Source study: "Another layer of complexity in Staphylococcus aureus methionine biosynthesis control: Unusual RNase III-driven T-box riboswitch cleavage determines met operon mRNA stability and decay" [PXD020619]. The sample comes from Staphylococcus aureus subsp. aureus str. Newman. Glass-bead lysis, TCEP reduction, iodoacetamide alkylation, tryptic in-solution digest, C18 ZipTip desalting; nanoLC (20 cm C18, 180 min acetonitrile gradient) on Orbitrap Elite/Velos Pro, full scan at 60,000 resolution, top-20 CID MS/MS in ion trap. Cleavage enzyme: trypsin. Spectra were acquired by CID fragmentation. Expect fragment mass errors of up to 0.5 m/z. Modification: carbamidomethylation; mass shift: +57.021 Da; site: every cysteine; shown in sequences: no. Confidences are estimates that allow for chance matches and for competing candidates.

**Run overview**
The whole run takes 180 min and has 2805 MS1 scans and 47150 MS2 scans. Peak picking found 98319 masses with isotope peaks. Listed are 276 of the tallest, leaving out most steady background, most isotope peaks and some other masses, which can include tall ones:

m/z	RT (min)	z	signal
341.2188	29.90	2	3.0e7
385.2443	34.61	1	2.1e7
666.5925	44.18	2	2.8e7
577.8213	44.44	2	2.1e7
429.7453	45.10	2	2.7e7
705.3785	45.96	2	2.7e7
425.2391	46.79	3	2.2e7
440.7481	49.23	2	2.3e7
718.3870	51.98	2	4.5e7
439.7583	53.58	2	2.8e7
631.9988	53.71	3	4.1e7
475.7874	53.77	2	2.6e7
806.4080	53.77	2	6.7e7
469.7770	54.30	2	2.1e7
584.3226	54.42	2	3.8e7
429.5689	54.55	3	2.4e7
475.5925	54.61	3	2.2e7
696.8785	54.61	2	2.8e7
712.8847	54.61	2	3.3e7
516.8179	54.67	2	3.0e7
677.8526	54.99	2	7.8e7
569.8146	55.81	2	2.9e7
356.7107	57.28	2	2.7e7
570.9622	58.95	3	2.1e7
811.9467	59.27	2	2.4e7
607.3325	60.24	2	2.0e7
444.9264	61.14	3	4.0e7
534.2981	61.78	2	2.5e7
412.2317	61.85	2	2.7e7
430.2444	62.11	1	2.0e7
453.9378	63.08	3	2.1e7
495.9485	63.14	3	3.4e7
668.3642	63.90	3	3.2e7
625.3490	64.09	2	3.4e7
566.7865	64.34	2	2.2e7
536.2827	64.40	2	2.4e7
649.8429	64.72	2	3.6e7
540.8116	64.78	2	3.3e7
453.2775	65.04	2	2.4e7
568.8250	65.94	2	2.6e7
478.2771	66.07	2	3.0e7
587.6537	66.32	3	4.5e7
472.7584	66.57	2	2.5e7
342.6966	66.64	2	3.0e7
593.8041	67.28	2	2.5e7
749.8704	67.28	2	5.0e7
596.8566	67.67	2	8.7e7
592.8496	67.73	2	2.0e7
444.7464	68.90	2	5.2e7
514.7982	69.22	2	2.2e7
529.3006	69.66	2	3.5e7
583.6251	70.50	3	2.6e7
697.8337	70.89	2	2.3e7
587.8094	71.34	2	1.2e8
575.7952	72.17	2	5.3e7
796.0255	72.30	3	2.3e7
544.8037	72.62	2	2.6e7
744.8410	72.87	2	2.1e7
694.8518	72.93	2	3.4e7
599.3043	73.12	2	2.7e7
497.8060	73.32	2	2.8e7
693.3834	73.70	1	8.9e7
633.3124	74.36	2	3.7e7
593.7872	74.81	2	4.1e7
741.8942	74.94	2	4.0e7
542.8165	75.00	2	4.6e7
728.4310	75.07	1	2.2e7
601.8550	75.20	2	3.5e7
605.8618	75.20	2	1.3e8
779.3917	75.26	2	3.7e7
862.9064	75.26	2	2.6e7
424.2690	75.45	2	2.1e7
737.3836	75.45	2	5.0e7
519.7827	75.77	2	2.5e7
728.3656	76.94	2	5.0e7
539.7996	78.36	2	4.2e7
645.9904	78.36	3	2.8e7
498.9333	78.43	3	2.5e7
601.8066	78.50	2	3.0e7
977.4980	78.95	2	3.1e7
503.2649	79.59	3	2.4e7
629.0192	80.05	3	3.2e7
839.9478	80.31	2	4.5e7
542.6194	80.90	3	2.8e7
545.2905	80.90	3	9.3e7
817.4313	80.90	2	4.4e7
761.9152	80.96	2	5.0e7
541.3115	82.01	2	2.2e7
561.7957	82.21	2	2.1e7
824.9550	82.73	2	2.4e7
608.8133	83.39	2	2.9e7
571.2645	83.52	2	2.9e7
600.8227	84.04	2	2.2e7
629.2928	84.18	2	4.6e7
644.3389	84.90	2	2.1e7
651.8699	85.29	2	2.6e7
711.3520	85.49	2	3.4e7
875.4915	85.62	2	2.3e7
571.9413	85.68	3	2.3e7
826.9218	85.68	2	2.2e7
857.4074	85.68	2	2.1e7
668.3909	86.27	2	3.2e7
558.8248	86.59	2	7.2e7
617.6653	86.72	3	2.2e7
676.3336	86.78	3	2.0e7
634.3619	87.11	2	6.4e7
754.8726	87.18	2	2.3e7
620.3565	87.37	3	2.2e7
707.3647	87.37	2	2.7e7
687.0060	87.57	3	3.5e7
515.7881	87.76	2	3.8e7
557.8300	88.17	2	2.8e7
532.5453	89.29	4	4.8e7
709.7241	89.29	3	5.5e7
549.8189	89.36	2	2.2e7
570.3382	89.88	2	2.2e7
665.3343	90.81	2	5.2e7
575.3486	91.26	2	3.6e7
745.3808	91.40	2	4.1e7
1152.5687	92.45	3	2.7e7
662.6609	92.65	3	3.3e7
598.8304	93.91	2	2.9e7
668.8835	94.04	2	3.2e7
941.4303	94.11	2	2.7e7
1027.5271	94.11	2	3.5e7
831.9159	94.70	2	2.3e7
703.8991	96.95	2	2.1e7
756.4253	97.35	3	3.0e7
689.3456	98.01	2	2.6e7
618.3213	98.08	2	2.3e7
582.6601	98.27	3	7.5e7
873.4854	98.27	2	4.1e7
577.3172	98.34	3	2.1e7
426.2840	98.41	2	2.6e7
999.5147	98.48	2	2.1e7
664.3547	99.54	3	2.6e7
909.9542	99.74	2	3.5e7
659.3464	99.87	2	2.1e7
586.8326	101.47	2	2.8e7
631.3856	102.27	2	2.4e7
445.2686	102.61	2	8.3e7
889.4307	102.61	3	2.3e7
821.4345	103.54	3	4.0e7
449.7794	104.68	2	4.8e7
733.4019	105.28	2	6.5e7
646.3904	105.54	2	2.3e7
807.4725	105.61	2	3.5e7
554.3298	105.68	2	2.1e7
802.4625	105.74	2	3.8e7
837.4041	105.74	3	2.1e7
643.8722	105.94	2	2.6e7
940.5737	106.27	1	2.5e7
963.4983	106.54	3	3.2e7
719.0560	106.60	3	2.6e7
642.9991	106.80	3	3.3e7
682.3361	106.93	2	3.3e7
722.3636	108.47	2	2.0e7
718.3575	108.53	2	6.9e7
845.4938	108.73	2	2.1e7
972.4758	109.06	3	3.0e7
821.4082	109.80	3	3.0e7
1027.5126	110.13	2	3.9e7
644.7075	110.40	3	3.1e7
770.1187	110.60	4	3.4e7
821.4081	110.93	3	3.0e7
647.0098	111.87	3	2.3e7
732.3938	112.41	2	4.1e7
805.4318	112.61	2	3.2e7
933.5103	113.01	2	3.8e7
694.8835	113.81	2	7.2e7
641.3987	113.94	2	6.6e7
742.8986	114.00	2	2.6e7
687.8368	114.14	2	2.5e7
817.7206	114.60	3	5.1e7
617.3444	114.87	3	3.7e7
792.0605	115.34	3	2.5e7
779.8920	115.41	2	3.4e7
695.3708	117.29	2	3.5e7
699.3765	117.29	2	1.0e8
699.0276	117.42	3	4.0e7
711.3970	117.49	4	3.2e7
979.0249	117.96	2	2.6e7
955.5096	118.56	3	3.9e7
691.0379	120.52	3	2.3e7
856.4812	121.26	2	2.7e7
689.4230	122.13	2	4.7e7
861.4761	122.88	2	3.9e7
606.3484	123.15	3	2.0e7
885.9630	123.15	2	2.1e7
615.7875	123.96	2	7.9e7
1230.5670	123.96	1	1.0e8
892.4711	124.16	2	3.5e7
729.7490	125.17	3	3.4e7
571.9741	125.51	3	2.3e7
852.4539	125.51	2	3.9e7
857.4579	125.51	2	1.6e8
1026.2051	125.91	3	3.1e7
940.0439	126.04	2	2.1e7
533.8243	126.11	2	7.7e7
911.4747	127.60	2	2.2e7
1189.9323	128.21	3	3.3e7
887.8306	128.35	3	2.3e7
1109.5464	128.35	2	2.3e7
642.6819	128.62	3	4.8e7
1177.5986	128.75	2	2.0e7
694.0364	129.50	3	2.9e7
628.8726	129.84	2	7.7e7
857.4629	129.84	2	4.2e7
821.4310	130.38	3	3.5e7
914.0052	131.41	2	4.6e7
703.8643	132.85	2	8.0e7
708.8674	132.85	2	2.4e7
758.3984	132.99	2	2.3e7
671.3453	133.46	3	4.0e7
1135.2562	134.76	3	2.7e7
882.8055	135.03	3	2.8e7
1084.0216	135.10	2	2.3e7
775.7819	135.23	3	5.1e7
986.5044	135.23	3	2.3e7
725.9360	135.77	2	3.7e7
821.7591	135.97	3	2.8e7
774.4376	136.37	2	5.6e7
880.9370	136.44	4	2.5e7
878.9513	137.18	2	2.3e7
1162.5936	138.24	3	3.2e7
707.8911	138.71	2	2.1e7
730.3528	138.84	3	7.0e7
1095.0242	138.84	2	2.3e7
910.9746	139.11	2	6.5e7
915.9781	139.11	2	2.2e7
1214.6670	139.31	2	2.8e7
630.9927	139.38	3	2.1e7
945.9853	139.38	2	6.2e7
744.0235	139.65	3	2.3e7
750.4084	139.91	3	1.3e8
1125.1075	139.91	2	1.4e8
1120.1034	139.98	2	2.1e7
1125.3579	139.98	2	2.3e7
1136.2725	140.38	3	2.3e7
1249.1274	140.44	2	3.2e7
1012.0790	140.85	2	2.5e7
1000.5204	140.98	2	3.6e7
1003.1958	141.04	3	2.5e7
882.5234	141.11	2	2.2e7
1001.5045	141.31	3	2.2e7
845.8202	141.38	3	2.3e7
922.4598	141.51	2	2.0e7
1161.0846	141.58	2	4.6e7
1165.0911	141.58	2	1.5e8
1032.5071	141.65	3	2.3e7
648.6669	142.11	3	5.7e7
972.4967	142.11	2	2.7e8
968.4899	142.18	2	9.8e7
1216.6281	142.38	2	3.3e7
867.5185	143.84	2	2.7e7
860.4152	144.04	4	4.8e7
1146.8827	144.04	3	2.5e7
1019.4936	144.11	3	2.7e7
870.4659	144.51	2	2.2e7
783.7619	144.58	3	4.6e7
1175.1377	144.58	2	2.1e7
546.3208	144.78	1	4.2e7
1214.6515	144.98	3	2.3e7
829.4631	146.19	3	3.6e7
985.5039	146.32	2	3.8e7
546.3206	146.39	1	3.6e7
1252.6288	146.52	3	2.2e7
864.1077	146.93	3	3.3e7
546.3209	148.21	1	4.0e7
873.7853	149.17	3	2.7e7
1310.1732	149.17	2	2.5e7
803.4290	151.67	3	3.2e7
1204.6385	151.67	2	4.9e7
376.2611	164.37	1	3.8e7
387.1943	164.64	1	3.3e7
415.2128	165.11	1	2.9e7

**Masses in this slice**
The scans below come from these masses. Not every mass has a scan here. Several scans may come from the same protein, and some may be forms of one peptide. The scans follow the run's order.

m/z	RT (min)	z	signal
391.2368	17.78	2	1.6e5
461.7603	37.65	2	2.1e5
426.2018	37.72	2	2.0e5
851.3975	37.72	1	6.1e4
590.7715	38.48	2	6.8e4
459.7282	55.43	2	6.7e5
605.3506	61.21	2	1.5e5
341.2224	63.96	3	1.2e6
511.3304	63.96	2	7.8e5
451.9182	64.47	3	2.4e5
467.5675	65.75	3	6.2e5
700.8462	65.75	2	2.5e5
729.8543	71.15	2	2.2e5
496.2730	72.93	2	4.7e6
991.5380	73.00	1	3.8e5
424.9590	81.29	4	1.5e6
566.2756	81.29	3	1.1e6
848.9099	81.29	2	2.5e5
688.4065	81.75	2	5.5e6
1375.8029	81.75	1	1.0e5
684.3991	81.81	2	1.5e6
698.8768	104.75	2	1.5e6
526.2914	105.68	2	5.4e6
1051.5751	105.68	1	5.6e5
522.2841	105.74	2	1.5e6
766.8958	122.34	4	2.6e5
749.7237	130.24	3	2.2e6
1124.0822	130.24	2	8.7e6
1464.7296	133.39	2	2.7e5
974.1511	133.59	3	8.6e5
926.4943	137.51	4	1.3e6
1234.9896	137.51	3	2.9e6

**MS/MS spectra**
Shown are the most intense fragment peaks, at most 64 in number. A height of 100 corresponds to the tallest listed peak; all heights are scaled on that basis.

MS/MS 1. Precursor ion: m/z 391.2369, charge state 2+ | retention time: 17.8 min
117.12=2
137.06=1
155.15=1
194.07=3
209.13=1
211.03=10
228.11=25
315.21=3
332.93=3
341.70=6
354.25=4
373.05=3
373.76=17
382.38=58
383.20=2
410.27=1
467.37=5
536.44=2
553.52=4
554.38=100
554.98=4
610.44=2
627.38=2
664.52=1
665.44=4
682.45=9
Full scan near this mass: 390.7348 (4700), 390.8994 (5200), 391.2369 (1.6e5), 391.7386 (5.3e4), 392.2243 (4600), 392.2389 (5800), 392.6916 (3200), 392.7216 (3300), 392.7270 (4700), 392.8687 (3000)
Labelled peaks: 155.15 y_1 | 354.25 y_3 | 467.37 y_4 | 554.38 y_5 | 682.45 y_6 | 341.70 y_6++ | 228.11 b_2 | 315.21 b_3 | 627.38 b_6 | 536.44 y_5-H2O | 665.44 y_6-NH3 | 332.93 y_6-H2O++ | 211.03 b_2-NH3 | 410.27 b_4-H2O | 382.38 parent-H2O++
Best candidate: VQSLAQK[Label:13C(6)15N(2)]
Assignment confidence: almost certain, 99%
Other candidates: nothing close
Protein: Phosphate acetyltransferase (pta, P65862)

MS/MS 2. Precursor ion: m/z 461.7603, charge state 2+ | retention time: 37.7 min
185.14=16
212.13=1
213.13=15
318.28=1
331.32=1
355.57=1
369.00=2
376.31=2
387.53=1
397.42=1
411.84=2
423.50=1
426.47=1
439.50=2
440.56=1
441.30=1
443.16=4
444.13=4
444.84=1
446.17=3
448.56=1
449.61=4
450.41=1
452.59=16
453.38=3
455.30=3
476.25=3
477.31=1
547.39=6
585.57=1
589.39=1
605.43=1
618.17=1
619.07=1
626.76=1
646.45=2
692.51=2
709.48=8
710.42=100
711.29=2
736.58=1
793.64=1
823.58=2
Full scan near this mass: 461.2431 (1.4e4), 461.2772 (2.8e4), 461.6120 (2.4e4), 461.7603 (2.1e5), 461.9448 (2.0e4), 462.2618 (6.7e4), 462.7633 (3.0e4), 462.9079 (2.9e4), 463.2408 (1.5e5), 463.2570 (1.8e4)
Labelled peaks: 446.17 y_3 | 547.39 y_4 | 710.42 y_5 | 823.58 y_6 | 213.13 b_2 | 692.51 y_5-H2O | 185.14 a_2 | 452.59 parent-H2O++ | 711.29 y_5 iso1
Best candidate: VIYTQYK[Label:13C(6)15N(2)]
Assignment confidence: almost certain, 99%
Other candidates: nothing close
Protein: Integral membrane protein (NWMN_2154, A0A0H3K9Y9)

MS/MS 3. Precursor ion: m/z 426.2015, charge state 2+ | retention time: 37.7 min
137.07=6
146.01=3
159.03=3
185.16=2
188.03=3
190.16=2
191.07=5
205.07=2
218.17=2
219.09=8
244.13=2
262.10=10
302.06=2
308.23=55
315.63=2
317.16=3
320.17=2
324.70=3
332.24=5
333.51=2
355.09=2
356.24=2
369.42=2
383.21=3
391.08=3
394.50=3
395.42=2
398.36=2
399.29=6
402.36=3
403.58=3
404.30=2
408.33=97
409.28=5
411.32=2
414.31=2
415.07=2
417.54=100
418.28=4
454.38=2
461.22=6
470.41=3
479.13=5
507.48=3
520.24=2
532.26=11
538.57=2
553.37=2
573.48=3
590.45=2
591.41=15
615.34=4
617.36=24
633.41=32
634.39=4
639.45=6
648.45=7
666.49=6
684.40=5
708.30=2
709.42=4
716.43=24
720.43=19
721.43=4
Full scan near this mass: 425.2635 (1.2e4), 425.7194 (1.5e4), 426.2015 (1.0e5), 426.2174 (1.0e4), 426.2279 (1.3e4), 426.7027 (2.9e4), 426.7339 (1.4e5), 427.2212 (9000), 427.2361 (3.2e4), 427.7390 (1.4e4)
Labelled peaks: 185.16 y_1 | 332.24 y_2 | 461.22 y_3 | 532.26 y_4 | 633.41 y_5 | 720.43 y_6 | 219.09 b_2 | 520.24 b_5 | 615.34 y_5-H2O | 308.23 y_5-H2O++ | 191.07 a_2 | 417.54 parent-H2O++ | 634.39 y_5 iso1 | 721.43 y_6 iso1
Best candidate: MSTAEFR[Label:13C(6)15N(4)]
Assignment confidence: almost certain, 99%
Other candidates: nothing close
Protein: Isoleucine--tRNA ligase (ileS, A6QG93)

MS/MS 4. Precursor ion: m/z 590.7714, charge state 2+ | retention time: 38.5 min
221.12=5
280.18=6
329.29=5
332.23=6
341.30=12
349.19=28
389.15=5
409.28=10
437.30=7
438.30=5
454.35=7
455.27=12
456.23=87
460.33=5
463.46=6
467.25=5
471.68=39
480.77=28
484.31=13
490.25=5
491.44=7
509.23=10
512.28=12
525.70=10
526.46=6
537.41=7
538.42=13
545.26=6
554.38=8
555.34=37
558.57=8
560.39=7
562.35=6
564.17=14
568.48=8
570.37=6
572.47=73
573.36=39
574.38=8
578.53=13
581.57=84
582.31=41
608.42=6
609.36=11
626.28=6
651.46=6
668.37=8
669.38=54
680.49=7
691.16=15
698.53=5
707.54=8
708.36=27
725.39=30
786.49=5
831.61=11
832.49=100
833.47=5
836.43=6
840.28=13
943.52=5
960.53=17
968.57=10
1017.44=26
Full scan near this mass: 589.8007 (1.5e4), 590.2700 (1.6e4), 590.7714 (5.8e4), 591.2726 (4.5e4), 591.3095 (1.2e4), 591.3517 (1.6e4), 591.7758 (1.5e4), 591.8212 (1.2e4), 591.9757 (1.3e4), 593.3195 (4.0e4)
Labelled peaks: 341.30 y_3 | 456.23 y_4 | 555.34 y_5 | 669.38 y_6 | 832.49 y_7 | 960.53 y_8 | 480.77 y_8++ | 1017.44 y_9 | 509.23 y_9++ | 221.12 b_2 | 349.19 b_3 | 512.28 b_4 | 626.28 b_5 | 725.39 b_6 | 840.28 b_7 | 537.41 y_5-H2O | 651.46 y_6-H2O | 943.52 y_8-NH3 | 332.23 b_3-NH3 | 608.42 b_5-H2O | 609.36 b_5-NH3 | 708.36 b_6-NH3 | 484.31 a_4 | 581.57 parent-H2O++ | 833.47 y_7 iso1
Best candidate: YGQYNVDGEK[Label:13C(6)15N(2)]
Assignment confidence: almost certain, 99%
Other candidates: nothing close
Protein: Isoleucine--tRNA ligase (ileS, A6QG93) (or a close relative)

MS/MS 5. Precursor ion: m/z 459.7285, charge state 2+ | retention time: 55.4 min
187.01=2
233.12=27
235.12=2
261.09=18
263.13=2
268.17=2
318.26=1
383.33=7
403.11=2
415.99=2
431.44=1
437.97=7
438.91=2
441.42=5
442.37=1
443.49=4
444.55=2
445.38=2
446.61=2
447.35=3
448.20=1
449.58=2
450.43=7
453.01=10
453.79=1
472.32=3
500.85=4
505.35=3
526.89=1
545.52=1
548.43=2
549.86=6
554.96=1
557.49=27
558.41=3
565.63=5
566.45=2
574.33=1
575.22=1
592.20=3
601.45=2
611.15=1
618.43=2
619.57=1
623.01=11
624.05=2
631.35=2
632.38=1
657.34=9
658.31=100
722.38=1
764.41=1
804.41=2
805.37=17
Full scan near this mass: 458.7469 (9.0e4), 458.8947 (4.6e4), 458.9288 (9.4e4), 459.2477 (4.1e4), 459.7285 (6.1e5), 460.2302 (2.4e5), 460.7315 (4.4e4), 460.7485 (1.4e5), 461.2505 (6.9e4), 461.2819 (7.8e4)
Labelled peaks: 472.32 y_4 | 601.45 y_5 | 658.31 y_6 | 805.37 y_7 | 261.09 b_2 | 447.35 b_4 | 233.12 a_2 | 448.20 b_4 iso1
Best candidate: IFGEMADK[Label:13C(6)15N(2)]
Assignment confidence: almost certain, 99%
Other candidates: nothing close
Protein: Isoleucine--tRNA ligase (ileS, A6QG93)

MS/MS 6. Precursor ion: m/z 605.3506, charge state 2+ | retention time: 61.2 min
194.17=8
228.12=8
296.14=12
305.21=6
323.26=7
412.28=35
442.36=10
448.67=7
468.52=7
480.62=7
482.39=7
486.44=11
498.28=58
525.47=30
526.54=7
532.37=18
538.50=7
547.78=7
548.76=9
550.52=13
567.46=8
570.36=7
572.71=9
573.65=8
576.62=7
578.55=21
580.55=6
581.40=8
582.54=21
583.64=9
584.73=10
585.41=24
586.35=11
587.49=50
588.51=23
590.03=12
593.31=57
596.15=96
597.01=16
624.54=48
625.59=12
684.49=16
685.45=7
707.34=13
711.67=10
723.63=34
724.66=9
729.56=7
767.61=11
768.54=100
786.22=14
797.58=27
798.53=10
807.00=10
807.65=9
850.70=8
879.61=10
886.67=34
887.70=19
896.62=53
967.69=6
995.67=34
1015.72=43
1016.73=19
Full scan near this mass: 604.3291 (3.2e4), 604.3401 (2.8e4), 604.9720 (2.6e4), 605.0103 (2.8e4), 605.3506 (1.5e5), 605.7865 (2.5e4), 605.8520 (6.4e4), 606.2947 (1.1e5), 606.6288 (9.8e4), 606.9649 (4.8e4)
Labelled peaks: 468.52 y_4 | 582.54 y_5 | 711.67 y_6 | 768.54 y_7 | 896.62 y_8 | 995.67 y_9 | 498.28 y_9++ | 442.36 b_4 | 879.61 y_8-NH3 | 296.14 b_3-H2O | 482.39 b_5-NH3 | 596.15 parent-H2O++ | 583.64 y_5 iso1
Best candidate: LTVQGENSILK[Label:13C(6)15N(2)]
Assignment confidence: almost certain, 99%
Other candidates: nothing close
Protein: DNA polymerase III subunit delta' (holB, A0A0H3KEI1)

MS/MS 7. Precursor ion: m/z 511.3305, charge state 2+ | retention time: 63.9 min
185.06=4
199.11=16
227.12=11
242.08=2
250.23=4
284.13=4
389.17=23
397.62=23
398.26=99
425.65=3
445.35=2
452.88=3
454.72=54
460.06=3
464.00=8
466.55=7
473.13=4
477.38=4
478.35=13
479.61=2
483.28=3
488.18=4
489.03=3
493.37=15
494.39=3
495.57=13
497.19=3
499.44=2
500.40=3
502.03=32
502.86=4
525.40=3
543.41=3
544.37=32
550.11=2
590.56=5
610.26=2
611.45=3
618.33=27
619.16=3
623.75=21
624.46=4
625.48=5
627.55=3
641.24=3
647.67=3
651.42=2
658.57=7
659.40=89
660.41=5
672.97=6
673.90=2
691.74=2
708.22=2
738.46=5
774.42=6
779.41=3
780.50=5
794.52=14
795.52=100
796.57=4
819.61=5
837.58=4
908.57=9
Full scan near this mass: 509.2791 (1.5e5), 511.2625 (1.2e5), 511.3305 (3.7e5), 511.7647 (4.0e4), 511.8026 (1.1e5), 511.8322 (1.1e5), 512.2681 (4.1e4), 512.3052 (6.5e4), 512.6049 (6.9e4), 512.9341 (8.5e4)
Labelled peaks: 185.06 y_1 | 284.13 y_2 | 544.37 y_4 | 659.40 y_5 | 795.52 y_6 | 398.26 y_6++ | 908.57 y_7 | 454.72 y_7++ | 227.12 b_2 | 478.35 b_4 | 625.48 b_5 | 738.46 b_6 | 837.58 b_7 | 389.17 y_6-H2O++ | 819.61 b_7-H2O | 199.11 a_2 | 502.03 parent-H2O++ | 660.41 y_5 iso1 | 796.57 y_6 iso1
Best candidate: ILK[Label:13C(6)15N(2)]DFIVR[Label:13C(6)15N(4)]
Assignment confidence: almost certain, 99%
Other candidates: nothing close
Protein: Isoleucine--tRNA ligase (ileS, A6QG93)

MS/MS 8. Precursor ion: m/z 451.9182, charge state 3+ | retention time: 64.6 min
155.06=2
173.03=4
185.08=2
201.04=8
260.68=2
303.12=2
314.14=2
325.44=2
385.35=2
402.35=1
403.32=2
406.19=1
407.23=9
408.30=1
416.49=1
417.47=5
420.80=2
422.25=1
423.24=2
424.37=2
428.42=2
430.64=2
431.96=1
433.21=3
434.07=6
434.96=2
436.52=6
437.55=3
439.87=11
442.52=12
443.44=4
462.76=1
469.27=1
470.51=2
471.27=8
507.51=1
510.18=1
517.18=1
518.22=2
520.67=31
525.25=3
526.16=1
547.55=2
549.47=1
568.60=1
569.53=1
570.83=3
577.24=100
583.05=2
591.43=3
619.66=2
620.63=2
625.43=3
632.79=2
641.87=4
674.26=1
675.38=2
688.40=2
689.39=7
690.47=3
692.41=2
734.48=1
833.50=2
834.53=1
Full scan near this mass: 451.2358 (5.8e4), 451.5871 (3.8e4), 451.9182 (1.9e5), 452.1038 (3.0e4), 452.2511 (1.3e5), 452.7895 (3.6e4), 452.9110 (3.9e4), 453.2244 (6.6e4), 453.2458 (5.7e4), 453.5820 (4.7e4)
Labelled peaks: 185.08 y_1 | 407.23 y_6++ | 471.27 y_7++ | 520.67 y_8++ | 577.24 y_9++ | 641.87 y_10++ | 201.04 b_2 | 314.14 b_3 | 173.03 a_2
Best candidate: AELVQSFVER[Label:13C(6)15N(4)]R[Label:13C(6)15N(4)]
Assignment confidence: almost certain, 99%
Other candidates: nothing close
Protein: Phosphate acetyltransferase (pta, P65862)

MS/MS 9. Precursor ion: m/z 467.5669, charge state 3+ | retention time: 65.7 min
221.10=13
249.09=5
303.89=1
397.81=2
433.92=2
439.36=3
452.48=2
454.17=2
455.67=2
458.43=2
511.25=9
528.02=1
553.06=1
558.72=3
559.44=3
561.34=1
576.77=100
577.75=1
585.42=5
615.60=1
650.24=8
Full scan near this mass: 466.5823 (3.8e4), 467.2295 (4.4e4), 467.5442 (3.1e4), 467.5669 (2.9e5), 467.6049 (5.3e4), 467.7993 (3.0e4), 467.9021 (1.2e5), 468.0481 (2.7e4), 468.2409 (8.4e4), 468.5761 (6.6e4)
Labelled peaks: 511.25 y_8++ | 576.77 y_9++ | 650.24 y_10++ | 433.92 y_10+++ | 249.09 b_2 | 221.10 a_2
Best candidate: TFMNLR[Label:13C(6)15N(4)]DDVNR[Label:13C(6)15N(4)]
Assignment confidence: almost certain, 99%
Other candidates: nothing close
Protein: Isoleucine--tRNA ligase (ileS, A6QG93)

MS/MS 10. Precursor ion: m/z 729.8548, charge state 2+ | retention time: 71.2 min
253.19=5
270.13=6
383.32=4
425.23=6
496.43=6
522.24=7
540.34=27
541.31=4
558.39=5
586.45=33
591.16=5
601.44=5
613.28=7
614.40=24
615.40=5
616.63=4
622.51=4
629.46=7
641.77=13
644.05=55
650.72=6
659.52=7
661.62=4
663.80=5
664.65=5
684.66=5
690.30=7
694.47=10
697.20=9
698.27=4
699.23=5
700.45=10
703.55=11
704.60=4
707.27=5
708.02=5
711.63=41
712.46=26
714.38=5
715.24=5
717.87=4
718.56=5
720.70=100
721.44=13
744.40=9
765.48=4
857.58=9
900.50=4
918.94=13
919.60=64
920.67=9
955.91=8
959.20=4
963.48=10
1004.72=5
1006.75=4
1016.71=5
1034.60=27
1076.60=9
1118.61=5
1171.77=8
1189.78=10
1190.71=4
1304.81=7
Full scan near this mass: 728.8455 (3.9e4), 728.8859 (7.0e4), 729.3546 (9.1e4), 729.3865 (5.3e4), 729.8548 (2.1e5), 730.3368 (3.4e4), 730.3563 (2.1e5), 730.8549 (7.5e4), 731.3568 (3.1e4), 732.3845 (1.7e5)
Labelled peaks: 383.32 y_3 | 496.43 y_4 | 659.52 y_5 | 919.60 y_7 | 1034.60 y_8 | 586.45 y_9++ | 425.23 b_4 | 540.34 b_5 | 963.48 b_8 | 1076.60 b_9 | 1189.78 b_10 | 1304.81 b_11 | 253.19 y_2-NH3 | 1016.71 y_8-H2O | 522.24 b_5-H2O | 644.05 b_11-H2O++ | 720.70 parent-H2O++ | 541.31 b_5 iso1 | 920.67 y_7 iso1 | 1190.71 b_10 iso1
Best candidate: GTEHDPYYLLDK[Label:13C(6)15N(2)]
Assignment confidence: almost certain, 99%
Other candidates: nothing close
Protein: S-formylglutathione hydrolase (estA, A0A0H3KFB7)

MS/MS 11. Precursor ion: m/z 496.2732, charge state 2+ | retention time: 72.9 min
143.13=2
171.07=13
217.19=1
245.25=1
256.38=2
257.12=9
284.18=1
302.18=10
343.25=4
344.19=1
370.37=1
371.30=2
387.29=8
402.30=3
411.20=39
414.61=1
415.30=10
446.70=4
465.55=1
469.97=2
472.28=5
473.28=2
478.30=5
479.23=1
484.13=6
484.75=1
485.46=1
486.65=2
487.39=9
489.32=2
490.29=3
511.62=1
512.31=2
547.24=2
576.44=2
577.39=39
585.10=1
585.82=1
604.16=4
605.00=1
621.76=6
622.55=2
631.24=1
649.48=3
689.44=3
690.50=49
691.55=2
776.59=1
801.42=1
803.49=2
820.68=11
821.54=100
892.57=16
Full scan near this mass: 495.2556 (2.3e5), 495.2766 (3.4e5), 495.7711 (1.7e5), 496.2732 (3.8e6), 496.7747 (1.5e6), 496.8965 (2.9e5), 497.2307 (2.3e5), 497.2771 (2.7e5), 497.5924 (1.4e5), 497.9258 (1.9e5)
Labelled peaks: 343.25 y_3 | 490.29 y_4 | 577.39 y_5 | 690.50 y_6 | 821.54 y_7 | 411.20 y_7++ | 892.57 y_8 | 171.07 b_2 | 302.18 b_3 | 415.30 b_4 | 649.48 b_6 | 472.28 y_4-H2O | 402.30 y_7-H2O++ | 143.13 a_2 | 387.29 a_4 | 487.39 parent-H2O++ | 691.55 y_6 iso1
Best candidate: VAMLSFSTK[Label:13C(6)15N(2)]
Assignment confidence: almost certain, 99%
Other candidates: nothing close
Protein: Phosphate acetyltransferase (pta, P65862)

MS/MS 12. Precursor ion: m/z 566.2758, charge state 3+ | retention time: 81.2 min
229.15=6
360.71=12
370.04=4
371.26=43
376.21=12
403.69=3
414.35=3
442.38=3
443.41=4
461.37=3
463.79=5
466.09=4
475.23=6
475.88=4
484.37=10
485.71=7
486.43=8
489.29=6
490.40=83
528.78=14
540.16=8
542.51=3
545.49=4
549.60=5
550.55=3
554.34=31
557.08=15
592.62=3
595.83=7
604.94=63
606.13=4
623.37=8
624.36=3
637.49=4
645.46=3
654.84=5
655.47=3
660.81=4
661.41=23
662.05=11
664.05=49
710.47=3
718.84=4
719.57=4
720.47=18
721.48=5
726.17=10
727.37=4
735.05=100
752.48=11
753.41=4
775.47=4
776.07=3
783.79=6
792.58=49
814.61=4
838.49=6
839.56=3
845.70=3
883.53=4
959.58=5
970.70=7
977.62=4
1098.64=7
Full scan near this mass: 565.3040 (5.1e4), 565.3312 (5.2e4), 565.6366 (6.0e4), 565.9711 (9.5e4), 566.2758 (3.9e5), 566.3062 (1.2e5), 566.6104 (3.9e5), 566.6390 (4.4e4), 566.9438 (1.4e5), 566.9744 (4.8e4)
Labelled peaks: 371.26 y_2 | 486.43 y_3 | 623.37 y_4 | 720.47 y_5 | 360.71 y_5++ | 883.53 y_6 | 442.38 y_6++ | 970.70 y_7 | 554.34 y_8++ | 604.94 y_9++ | 661.41 y_10++ | 735.05 y_11++ | 490.40 y_11+++ | 792.58 y_12++ | 229.15 b_2 | 376.21 b_3 | 814.61 b_7 | 977.62 b_8 | 664.05 b_11++ | 726.17 y_11-H2O++ | 959.58 b_8-H2O | 528.78 y_12+++ or b_9-H2O++ | 624.36 y_4 iso1 | 721.48 y_5 iso1
Best candidate: LDFITHSYPHDWR[Label:13C(6)15N(4)]
Assignment confidence: almost certain, 99%
Other candidates: nothing close
Protein: Isoleucine--tRNA ligase (ileS, A6QG93)

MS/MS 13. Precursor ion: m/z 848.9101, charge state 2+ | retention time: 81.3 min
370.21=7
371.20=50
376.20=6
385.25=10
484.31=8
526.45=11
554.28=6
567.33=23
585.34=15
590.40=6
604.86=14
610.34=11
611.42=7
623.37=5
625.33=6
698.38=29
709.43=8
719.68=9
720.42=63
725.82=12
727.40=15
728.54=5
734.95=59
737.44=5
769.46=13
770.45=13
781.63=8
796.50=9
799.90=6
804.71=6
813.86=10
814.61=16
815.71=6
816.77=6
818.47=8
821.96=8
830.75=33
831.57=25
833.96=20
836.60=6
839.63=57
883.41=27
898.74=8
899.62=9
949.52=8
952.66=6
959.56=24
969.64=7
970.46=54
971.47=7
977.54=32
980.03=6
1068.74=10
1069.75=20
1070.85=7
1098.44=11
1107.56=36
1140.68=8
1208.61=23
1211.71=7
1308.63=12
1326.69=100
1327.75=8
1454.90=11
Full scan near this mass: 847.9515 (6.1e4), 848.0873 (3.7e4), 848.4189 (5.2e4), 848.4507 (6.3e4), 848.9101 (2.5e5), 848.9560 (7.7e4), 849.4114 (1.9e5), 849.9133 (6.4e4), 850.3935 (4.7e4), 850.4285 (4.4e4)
Same neutral mass as scan 12, in a different charge state and at about the same time. Recurring here: scan 12's y_2, y_4, y_5, y_6, y_7, y_8++, y_9++ and y_11++.
Labelled peaks: 371.20 y_2 | 623.37 y_4 | 720.42 y_5 | 883.41 y_6 | 970.46 y_7 | 1107.56 y_8 | 554.28 y_8++ | 1208.61 y_9 | 604.86 y_9++ | 734.95 y_11++ | 376.20 b_3 | 590.40 b_5 | 727.40 b_6 | 814.61 b_7 | 977.54 b_8 | 1211.71 b_10 | 1326.69 b_11 | 709.43 b_6-H2O | 796.50 b_7-H2O | 959.56 b_8-H2O | 1308.63 b_11-H2O | 949.52 a_8 | 839.63 parent-H2O++ | 728.54 b_6 iso1 | 815.71 b_7 iso1 | 971.47 y_7 iso1 | 1327.75 b_11 iso1
Best candidate: LDFITHSYPHDWR[Label:13C(6)15N(4)]
Assignment confidence: almost certain, 99%
Other candidates: nothing close
Protein: Isoleucine--tRNA ligase (ileS, A6QG93)

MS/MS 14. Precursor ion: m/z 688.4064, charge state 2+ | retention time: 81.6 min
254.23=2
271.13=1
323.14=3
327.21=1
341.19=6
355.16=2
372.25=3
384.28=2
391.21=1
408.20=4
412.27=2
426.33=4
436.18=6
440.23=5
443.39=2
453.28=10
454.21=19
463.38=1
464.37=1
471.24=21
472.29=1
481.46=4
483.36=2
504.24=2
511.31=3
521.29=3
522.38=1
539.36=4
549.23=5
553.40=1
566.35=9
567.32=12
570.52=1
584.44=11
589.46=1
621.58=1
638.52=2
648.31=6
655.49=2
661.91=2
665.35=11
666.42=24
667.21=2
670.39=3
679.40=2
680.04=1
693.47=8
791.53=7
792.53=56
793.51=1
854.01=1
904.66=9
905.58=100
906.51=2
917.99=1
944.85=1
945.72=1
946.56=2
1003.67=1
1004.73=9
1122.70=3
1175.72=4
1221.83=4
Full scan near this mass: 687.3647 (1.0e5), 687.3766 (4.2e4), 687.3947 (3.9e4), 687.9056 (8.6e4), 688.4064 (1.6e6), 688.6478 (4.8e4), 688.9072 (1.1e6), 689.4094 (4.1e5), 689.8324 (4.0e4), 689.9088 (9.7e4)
Labelled peaks: 254.23 y_2 | 481.46 y_4 | 693.47 y_6 | 792.53 y_7 | 905.58 y_8 | 1004.73 y_9 | 1175.72 y_11 | 372.25 b_4 | 471.24 b_5 | 584.44 b_6 | 1122.70 b_11 | 1221.83 b_12 | 453.28 b_5-H2O | 454.21 b_5-NH3 | 566.35 b_6-H2O | 567.32 b_6-NH3 | 665.35 b_7-H2O | 666.42 b_7-NH3 | 443.39 a_5 | 655.49 a_7 | 472.29 b_5 iso1 | 793.51 y_7 iso1 | 906.51 y_8 iso1
Best candidate: SLGNVIVPDQVVK[Label:13C(6)15N(2)]
Assignment confidence: almost certain, 99%
Other candidates: nothing close
Protein: Isoleucine--tRNA ligase (ileS, A6QG93)

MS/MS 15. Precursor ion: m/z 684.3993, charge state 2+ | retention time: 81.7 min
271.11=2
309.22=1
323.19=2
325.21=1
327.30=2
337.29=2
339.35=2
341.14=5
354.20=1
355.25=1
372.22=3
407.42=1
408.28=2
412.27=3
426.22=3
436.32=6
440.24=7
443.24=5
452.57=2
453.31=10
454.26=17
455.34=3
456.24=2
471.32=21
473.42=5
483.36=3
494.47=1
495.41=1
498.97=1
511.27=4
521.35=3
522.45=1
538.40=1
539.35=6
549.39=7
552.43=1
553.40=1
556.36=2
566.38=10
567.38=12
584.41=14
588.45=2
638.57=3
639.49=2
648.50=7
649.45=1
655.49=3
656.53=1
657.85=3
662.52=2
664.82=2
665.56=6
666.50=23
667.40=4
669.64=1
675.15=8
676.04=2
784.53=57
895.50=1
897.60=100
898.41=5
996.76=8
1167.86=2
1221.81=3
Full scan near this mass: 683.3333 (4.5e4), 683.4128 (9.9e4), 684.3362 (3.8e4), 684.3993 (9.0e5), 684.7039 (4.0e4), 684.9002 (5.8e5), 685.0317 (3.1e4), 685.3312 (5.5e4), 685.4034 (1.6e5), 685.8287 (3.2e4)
Compared with scan 14, this peptide measures about 8.01 Da lighter. The peaks in common include scan 14's b_4, b_5, b_6 and b_12. Moved by the same mass: that scan's y_4 to 473.42, y_7 to 784.53, y_8 to 897.60, y_9 to 996.76.
Labelled peaks: 473.42 y_4 | 588.45 y_5 | 784.53 y_7 | 897.60 y_8 | 996.76 y_9 | 372.22 b_4 | 471.32 b_5 | 584.41 b_6 | 1221.81 b_12 | 453.31 b_5-H2O | 454.26 b_5-NH3 | 566.38 b_6-H2O | 567.38 b_6-NH3 | 665.56 b_7-H2O | 666.50 b_7-NH3 | 443.24 a_5 | 655.49 a_7 | 898.41 y_8 iso1
Best candidate: SLGNVIVPDQVVK
Assignment confidence: almost certain, 99%
Other candidates: nothing close
Protein: Isoleucine--tRNA ligase (ileS, A6QG93)

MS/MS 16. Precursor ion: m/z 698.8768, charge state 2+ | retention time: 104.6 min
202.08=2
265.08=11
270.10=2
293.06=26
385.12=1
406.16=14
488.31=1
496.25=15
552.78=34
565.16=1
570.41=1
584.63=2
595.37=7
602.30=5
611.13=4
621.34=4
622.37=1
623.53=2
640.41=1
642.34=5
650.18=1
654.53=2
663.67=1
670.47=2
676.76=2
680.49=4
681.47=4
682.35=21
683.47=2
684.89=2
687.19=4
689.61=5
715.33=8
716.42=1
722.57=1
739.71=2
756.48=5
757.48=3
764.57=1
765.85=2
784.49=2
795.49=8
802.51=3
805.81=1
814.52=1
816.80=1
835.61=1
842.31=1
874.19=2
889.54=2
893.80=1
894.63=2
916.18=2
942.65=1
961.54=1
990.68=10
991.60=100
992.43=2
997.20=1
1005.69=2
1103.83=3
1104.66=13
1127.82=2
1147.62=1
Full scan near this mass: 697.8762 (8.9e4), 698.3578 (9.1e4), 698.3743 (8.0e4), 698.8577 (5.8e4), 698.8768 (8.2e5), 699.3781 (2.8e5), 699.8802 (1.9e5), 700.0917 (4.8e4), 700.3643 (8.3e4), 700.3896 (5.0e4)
Labelled peaks: 595.37 y_5 | 682.35 y_6 | 795.49 y_7 | 894.63 y_8 | 991.60 y_9 | 496.25 y_9++ | 1104.66 y_10 | 552.78 y_10++ | 293.06 b_2 | 406.16 b_3 | 602.30 b_5 | 715.33 b_6 | 802.51 b_7 | 265.08 a_2 | 683.47 y_6 iso1 | 716.42 b_6 iso1 | 992.43 y_9 iso1
Best candidate: YELPVISPIDDK[Label:13C(6)15N(2)]
Assignment confidence: almost certain, 99%
Other candidates: nothing close
Protein: Isoleucine--tRNA ligase (ileS, A6QG93)

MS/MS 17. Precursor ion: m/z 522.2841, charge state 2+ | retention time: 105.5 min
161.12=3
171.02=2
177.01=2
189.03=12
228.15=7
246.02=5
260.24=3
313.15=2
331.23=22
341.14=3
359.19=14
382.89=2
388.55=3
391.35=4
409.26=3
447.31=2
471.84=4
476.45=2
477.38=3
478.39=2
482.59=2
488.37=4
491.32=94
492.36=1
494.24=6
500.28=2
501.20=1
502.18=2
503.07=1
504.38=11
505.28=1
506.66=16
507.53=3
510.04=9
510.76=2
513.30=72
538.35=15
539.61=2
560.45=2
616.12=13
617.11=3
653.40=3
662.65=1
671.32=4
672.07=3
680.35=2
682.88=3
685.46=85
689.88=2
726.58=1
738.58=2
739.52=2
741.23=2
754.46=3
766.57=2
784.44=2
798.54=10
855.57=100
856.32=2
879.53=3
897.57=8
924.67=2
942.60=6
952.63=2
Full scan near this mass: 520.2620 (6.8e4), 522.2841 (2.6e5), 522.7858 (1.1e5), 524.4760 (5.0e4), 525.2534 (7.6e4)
Labelled peaks: 260.24 y_2 | 391.35 y_3 | 538.35 y_4 | 685.46 y_5 | 798.54 y_6 | 855.57 y_7 | 942.60 y_8 | 471.84 y_8++ | 189.03 b_2 | 359.19 b_4 | 653.40 b_6 | 784.44 b_7 | 897.57 b_8 | 924.67 y_8-H2O | 228.15 b_3-H2O | 488.37 b_5-H2O | 879.53 b_8-H2O | 161.12 a_2 | 331.23 a_4 | 513.30 parent-H2O++
Best candidate: TSGIFFMIK
Assignment confidence: almost certain, 99%
Other candidates: nothing close
Protein: Phosphate acetyltransferase (pta, P65862)

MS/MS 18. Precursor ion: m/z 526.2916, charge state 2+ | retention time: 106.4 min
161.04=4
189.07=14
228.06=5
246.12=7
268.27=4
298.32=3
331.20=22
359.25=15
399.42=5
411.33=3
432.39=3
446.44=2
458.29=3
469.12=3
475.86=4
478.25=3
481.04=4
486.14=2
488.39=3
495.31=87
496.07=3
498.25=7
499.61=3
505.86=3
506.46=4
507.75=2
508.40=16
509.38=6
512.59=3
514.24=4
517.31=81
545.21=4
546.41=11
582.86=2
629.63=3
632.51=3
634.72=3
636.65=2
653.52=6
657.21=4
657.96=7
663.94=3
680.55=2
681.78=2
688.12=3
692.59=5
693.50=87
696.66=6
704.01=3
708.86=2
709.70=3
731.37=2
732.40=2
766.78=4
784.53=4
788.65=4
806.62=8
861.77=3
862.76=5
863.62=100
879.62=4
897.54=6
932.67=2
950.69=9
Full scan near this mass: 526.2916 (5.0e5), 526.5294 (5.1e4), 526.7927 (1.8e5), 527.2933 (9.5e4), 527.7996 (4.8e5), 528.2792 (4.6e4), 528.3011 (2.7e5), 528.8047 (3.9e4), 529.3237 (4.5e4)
Against scan 17, this peptide measures about 8.02 Da heavier. Shared peaks include that scan's b_2, b_4, b_6, b_7 and b_8. Moved by the same mass: that scan's y_2 to 268.27, y_3 to 399.42, y_4 to 546.41, y_5 to 693.50, y_6 to 806.62.
Labelled peaks: 268.27 y_2 | 399.42 y_3 | 546.41 y_4 | 693.50 y_5 | 806.62 y_6 | 863.62 y_7 | 950.69 y_8 | 189.07 b_2 | 246.12 b_3 | 359.25 b_4 | 506.46 b_5 | 653.52 b_6 | 784.53 b_7 | 897.54 b_8 | 932.67 y_8-H2O | 488.39 b_5-H2O | 879.62 b_8-H2O | 331.20 a_4 | 517.31 parent-H2O++
Best candidate: TSGIFFMIK[Label:13C(6)15N(2)]
Assignment confidence: almost certain, 99%
Other candidates: nothing close
Protein: Phosphate acetyltransferase (pta, P65862)

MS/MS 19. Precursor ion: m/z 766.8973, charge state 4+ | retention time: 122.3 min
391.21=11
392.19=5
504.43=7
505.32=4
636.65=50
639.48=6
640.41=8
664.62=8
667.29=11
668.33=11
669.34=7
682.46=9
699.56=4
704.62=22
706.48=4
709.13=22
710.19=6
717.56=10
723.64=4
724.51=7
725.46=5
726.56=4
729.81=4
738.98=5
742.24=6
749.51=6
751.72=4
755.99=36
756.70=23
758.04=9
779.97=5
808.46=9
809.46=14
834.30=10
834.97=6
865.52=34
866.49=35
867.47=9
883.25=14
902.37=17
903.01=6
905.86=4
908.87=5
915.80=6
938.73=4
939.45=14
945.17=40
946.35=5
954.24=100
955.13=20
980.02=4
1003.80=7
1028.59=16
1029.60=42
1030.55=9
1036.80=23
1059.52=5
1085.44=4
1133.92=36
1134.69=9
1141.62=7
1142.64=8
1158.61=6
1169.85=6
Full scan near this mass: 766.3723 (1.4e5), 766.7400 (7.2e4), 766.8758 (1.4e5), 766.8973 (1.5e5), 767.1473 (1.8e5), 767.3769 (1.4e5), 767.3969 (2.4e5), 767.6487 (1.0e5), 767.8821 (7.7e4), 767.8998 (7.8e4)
Labelled peaks: 704.62 y_6 | 954.24 y_17++ | 636.65 y_17+++ | 1003.80 y_18++ | 1133.92 y_20++ | 755.99 y_20+++ | 834.30 y_22+++ | 883.25 y_23+++ | 902.37 y_24+++ | 1059.52 b_9 | 1158.61 b_10 | 717.56 y_13-H2O++ | 945.17 y_25+++ or y_17-H2O++
Best candidate: TMQGFYAPYVPGWDTHGLPIEQALTK[Label:13C(6)15N(2)]K[Label:13C(6)15N(2)]
Assignment confidence: almost certain, 99%
Other candidates: nothing close
Protein: Isoleucine--tRNA ligase (ileS, A6QG93)

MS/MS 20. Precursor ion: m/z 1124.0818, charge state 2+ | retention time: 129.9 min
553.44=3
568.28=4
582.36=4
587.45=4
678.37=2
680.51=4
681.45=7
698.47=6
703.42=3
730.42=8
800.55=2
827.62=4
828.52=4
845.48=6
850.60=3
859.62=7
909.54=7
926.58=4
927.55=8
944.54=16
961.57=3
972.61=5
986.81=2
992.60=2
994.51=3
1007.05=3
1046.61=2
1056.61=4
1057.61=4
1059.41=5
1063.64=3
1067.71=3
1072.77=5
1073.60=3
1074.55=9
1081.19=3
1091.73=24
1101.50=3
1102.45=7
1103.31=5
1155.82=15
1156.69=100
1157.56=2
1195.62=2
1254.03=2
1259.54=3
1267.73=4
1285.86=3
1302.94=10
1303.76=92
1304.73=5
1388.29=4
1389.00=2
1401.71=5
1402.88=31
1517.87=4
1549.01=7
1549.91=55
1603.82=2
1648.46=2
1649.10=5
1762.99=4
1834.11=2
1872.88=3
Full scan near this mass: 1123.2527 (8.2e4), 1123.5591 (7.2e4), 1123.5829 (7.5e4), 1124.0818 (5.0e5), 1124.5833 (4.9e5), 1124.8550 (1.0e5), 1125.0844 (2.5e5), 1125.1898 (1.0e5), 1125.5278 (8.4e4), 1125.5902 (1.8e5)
Labelled peaks: 730.42 y_7 | 859.62 y_8 | 972.61 y_9 | 1156.69 y_11 | 1303.76 y_12 | 1402.88 y_13 | 1549.91 y_14 | 1649.10 y_15 | 1762.99 y_16 | 1834.11 y_17 | 1067.71 y_20++ | 698.47 b_7 | 845.48 b_8 | 944.54 b_9 | 1091.73 b_10 | 1517.87 b_14 | 1872.88 b_18 | 582.36 b_6-NH3 | 680.51 b_7-H2O | 681.45 b_7-NH3 | 827.62 b_8-H2O | 926.58 b_9-H2O | 927.55 b_9-NH3 | 1074.55 b_10-NH3 | 1063.64 a_10 | 1157.56 y_11 iso1 | 1304.73 y_12 iso1
Best candidate: LQGDANVFVFPSLEAGNIGYK[Label:13C(6)15N(2)]
Assignment confidence: highly likely, 85%
Other candidates: IQGDANVFVFPSLEAGNIGYK[Label:13C(6)15N(2)] - less likely, 15%
These differ only by I and L, which have the same mass.
Protein: Phosphate acetyltransferase (pta, P65862)

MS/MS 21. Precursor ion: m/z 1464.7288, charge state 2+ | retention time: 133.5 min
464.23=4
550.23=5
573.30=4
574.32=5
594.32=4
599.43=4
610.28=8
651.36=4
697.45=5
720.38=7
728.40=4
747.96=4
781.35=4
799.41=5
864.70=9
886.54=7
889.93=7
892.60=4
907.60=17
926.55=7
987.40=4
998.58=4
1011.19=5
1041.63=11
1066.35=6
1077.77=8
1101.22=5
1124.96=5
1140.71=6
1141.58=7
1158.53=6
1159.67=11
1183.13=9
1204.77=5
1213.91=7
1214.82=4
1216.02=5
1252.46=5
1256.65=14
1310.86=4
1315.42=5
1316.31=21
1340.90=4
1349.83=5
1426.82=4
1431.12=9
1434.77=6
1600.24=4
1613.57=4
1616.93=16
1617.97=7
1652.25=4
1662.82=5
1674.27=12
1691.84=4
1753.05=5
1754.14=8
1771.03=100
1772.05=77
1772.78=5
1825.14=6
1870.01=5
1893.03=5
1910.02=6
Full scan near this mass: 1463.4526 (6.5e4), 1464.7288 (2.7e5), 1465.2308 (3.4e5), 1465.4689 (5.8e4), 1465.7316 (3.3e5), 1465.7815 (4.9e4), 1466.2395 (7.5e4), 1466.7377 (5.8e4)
Labelled peaks: 697.45 y_6 | 907.60 y_8 | 1077.77 y_10 | 1214.82 y_11 | 1616.93 y_14 | 1771.03 y_16 | 1870.01 y_17 | 1101.22 y_20++ | 728.40 b_6 | 799.41 b_7 | 1158.53 b_10 | 1753.05 y_16-H2O | 1754.14 y_16-NH3 | 781.35 b_7-H2O | 1041.63 b_9-H2O | 1140.71 b_10-H2O | 1141.58 b_10-NH3 | 1617.97 y_14 iso1 | 1772.05 y_16 iso1
Best candidate: TMQGFYAPYVPGWDTHGLPIEQALTK[Label:13C(6)15N(2)]
Assignment confidence: highly likely, 90%
Other candidates: nothing close
Protein: Isoleucine--tRNA ligase (ileS, A6QG93)

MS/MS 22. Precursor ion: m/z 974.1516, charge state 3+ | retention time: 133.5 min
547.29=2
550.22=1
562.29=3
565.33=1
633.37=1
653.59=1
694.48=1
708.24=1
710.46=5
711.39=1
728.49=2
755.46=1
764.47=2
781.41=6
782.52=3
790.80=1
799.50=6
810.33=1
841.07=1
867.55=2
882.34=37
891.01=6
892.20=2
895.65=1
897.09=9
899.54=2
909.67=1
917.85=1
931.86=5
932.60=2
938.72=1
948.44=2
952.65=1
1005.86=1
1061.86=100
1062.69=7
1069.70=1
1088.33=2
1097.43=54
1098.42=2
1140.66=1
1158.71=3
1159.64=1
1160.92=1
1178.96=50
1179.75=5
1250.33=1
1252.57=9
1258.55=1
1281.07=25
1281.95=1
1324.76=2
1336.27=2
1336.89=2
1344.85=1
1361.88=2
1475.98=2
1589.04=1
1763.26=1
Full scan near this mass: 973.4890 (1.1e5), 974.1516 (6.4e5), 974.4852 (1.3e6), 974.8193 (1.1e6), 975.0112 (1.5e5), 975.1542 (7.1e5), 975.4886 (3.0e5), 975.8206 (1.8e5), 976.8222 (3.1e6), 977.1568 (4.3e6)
Relative to scan 21, the neutral mass is about 8.01 Da lighter. Recurring here: that scan's b_7 and b_10. Shifted by that mass, divided by the ion's charge: scan 21's y_8 to 899.54, y_20++ to 1097.43.
Labelled peaks: 899.54 y_8 | 882.34 y_16++ | 931.86 y_17++ | 1061.86 y_19++ | 1097.43 y_20++ | 1178.96 y_21++ | 1252.57 y_22++ | 897.09 y_24+++ | 799.50 b_7 | 1158.71 b_10 | 1088.33 y_20-H2O++ | 547.29 b_5-H2O | 710.46 b_6-H2O | 781.41 b_7-H2O | 1281.07 y_23++ or b_23++ | 711.39 b_6-H2O iso1 | 1159.64 b_10 iso1
Best candidate: TMQGFYAPYVPGWDTHGLPIEQALTK
Assignment confidence: highly likely, 90%
Other candidates: nothing close
Protein: Isoleucine--tRNA ligase (ileS, A6QG93)

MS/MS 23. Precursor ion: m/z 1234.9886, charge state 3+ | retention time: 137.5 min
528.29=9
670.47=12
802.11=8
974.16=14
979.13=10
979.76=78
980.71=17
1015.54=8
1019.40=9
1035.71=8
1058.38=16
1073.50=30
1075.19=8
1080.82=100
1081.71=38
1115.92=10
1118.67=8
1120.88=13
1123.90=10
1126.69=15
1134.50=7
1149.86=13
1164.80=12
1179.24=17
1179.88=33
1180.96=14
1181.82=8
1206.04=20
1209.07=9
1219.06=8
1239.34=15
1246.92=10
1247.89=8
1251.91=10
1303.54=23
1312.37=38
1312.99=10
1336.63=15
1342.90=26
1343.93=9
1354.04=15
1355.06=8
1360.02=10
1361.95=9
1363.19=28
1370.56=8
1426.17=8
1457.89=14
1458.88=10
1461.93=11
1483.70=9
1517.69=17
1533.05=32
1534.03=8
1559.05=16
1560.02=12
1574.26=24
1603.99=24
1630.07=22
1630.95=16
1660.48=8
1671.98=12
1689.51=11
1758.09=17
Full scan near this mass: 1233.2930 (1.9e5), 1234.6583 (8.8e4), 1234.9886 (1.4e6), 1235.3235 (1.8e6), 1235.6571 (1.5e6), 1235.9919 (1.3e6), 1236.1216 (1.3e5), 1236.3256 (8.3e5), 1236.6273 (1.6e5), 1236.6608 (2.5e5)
Labelled peaks: 670.47 y_6 | 979.76 y_9 | 1080.82 y_10 | 1179.88 y_11 | 1342.90 y_12 | 1457.89 y_13 | 1559.05 y_14 | 1630.07 y_15 | 1758.09 y_16 | 1426.17 y_26++ | 1483.70 y_27++ | 1689.51 y_31++ | 1461.93 b_13 | 1533.05 b_14 | 1603.99 b_15 | 1073.50 b_20++ | 1123.90 b_21++ | 1312.37 b_24++ | 1363.19 b_25++ | 1517.69 b_28++ | 1574.26 b_29++ | 1303.54 b_24-H2O++ | 1354.04 b_25-H2O++ | 980.71 y_9 iso1 | 1081.71 y_10 iso1 | 1180.96 y_11 iso1 | 1458.88 y_13 iso1 | 1534.03 b_14 iso1 | 1560.02 y_14 iso1 | 1630.95 y_15 iso1
Best candidate: IVLPEGEDER[Label:13C(6)15N(4)]VLTAATQLQATDYVTPIVLGDETK[Label:13C(6)15N(2)]
Assignment confidence: almost certain, 99%
Other candidates: nothing close
Protein: Phosphate acetyltransferase (pta, P65862)

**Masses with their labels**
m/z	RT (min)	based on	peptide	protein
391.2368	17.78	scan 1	VQSLAQK[Label:13C(6)15N(2)]	pta
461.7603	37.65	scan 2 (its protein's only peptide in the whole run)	VIYTQYK[Label:13C(6)15N(2)]	Integral membrane protein (A0A0H3K9Y9) (rests on one peptide)
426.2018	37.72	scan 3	MSTAEFR[Label:13C(6)15N(4)]	ileS
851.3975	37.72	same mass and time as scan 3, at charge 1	MSTAEFR[Label:13C(6)15N(4)]	ileS
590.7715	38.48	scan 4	YGQYNVDGEK[Label:13C(6)15N(2)]	ileS (or a close relative)
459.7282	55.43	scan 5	IFGEMADK[Label:13C(6)15N(2)]	ileS
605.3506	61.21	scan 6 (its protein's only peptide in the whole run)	LTVQGENSILK[Label:13C(6)15N(2)]	holB (rests on one peptide)
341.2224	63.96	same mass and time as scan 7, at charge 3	ILK[Label:13C(6)15N(2)]DFIVR[Label:13C(6)15N(4)]	ileS
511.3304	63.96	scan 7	ILK[Label:13C(6)15N(2)]DFIVR[Label:13C(6)15N(4)]	ileS
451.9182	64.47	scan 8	AELVQSFVER[Label:13C(6)15N(4)]R[Label:13C(6)15N(4)]	pta
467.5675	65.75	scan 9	TFMNLR[Label:13C(6)15N(4)]DDVNR[Label:13C(6)15N(4)]	ileS
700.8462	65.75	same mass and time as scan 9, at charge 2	TFMNLR[Label:13C(6)15N(4)]DDVNR[Label:13C(6)15N(4)]	ileS
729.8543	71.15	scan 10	GTEHDPYYLLDK[Label:13C(6)15N(2)]	estA
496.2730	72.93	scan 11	VAMLSFSTK[Label:13C(6)15N(2)]	pta
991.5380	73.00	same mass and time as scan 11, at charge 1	VAMLSFSTK[Label:13C(6)15N(2)]	pta
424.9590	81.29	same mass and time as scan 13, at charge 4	LDFITHSYPHDWR[Label:13C(6)15N(4)]	ileS
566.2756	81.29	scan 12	LDFITHSYPHDWR[Label:13C(6)15N(4)]	ileS
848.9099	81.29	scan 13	LDFITHSYPHDWR[Label:13C(6)15N(4)]	ileS
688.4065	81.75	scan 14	SLGNVIVPDQVVK[Label:13C(6)15N(2)]	ileS
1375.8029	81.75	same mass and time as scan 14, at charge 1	SLGNVIVPDQVVK[Label:13C(6)15N(2)]	ileS
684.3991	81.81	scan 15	SLGNVIVPDQVVK	ileS
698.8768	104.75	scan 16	YELPVISPIDDK[Label:13C(6)15N(2)]	ileS
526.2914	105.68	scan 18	TSGIFFMIK[Label:13C(6)15N(2)]	pta
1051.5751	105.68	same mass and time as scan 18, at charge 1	TSGIFFMIK[Label:13C(6)15N(2)]	pta
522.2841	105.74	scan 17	TSGIFFMIK	pta
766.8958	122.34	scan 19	TMQGFYAPYVPGWDTHGLPIEQALTK[Label:13C(6)15N(2)]K[Label:13C(6)15N(2)]	ileS
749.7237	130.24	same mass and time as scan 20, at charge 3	LQGDANVFVFPSLEAGNIGYK[Label:13C(6)15N(2)]	pta
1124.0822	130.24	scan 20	LQGDANVFVFPSLEAGNIGYK[Label:13C(6)15N(2)]	pta
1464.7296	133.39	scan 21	TMQGFYAPYVPGWDTHGLPIEQALTK[Label:13C(6)15N(2)]	ileS
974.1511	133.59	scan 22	TMQGFYAPYVPGWDTHGLPIEQALTK	ileS
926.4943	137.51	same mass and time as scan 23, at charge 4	IVLPEGEDER[Label:13C(6)15N(4)]VLTAATQLQATDYVTPIVLGDETK[Label:13C(6)15N(2)]	pta
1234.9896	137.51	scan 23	IVLPEGEDER[Label:13C(6)15N(4)]VLTAATQLQATDYVTPIVLGDETK[Label:13C(6)15N(2)]	pta

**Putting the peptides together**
- Scans 1, 8, 11, 17, 18, 20 and 23: 6 peptides of Phosphate acetyltransferase (pta, P65862). These scans cover residues 19-59, 79-89, 149-157, 198-206 and 261-281 of its 328 residues.
- Scans 3, 4, 5, 7, 9, 12, 13, 14, 15, 16, 19, 21 and 22: 10 peptides of Isoleucine--tRNA ligase (ileS, A6QG93). These scans cover residues 72-79, 82-108, 115-121, 166-173, 251-260, 341-352, 387-399, 599-611 and 800-810 of its 917 residues. 1 of the peptides could also come from a close relative.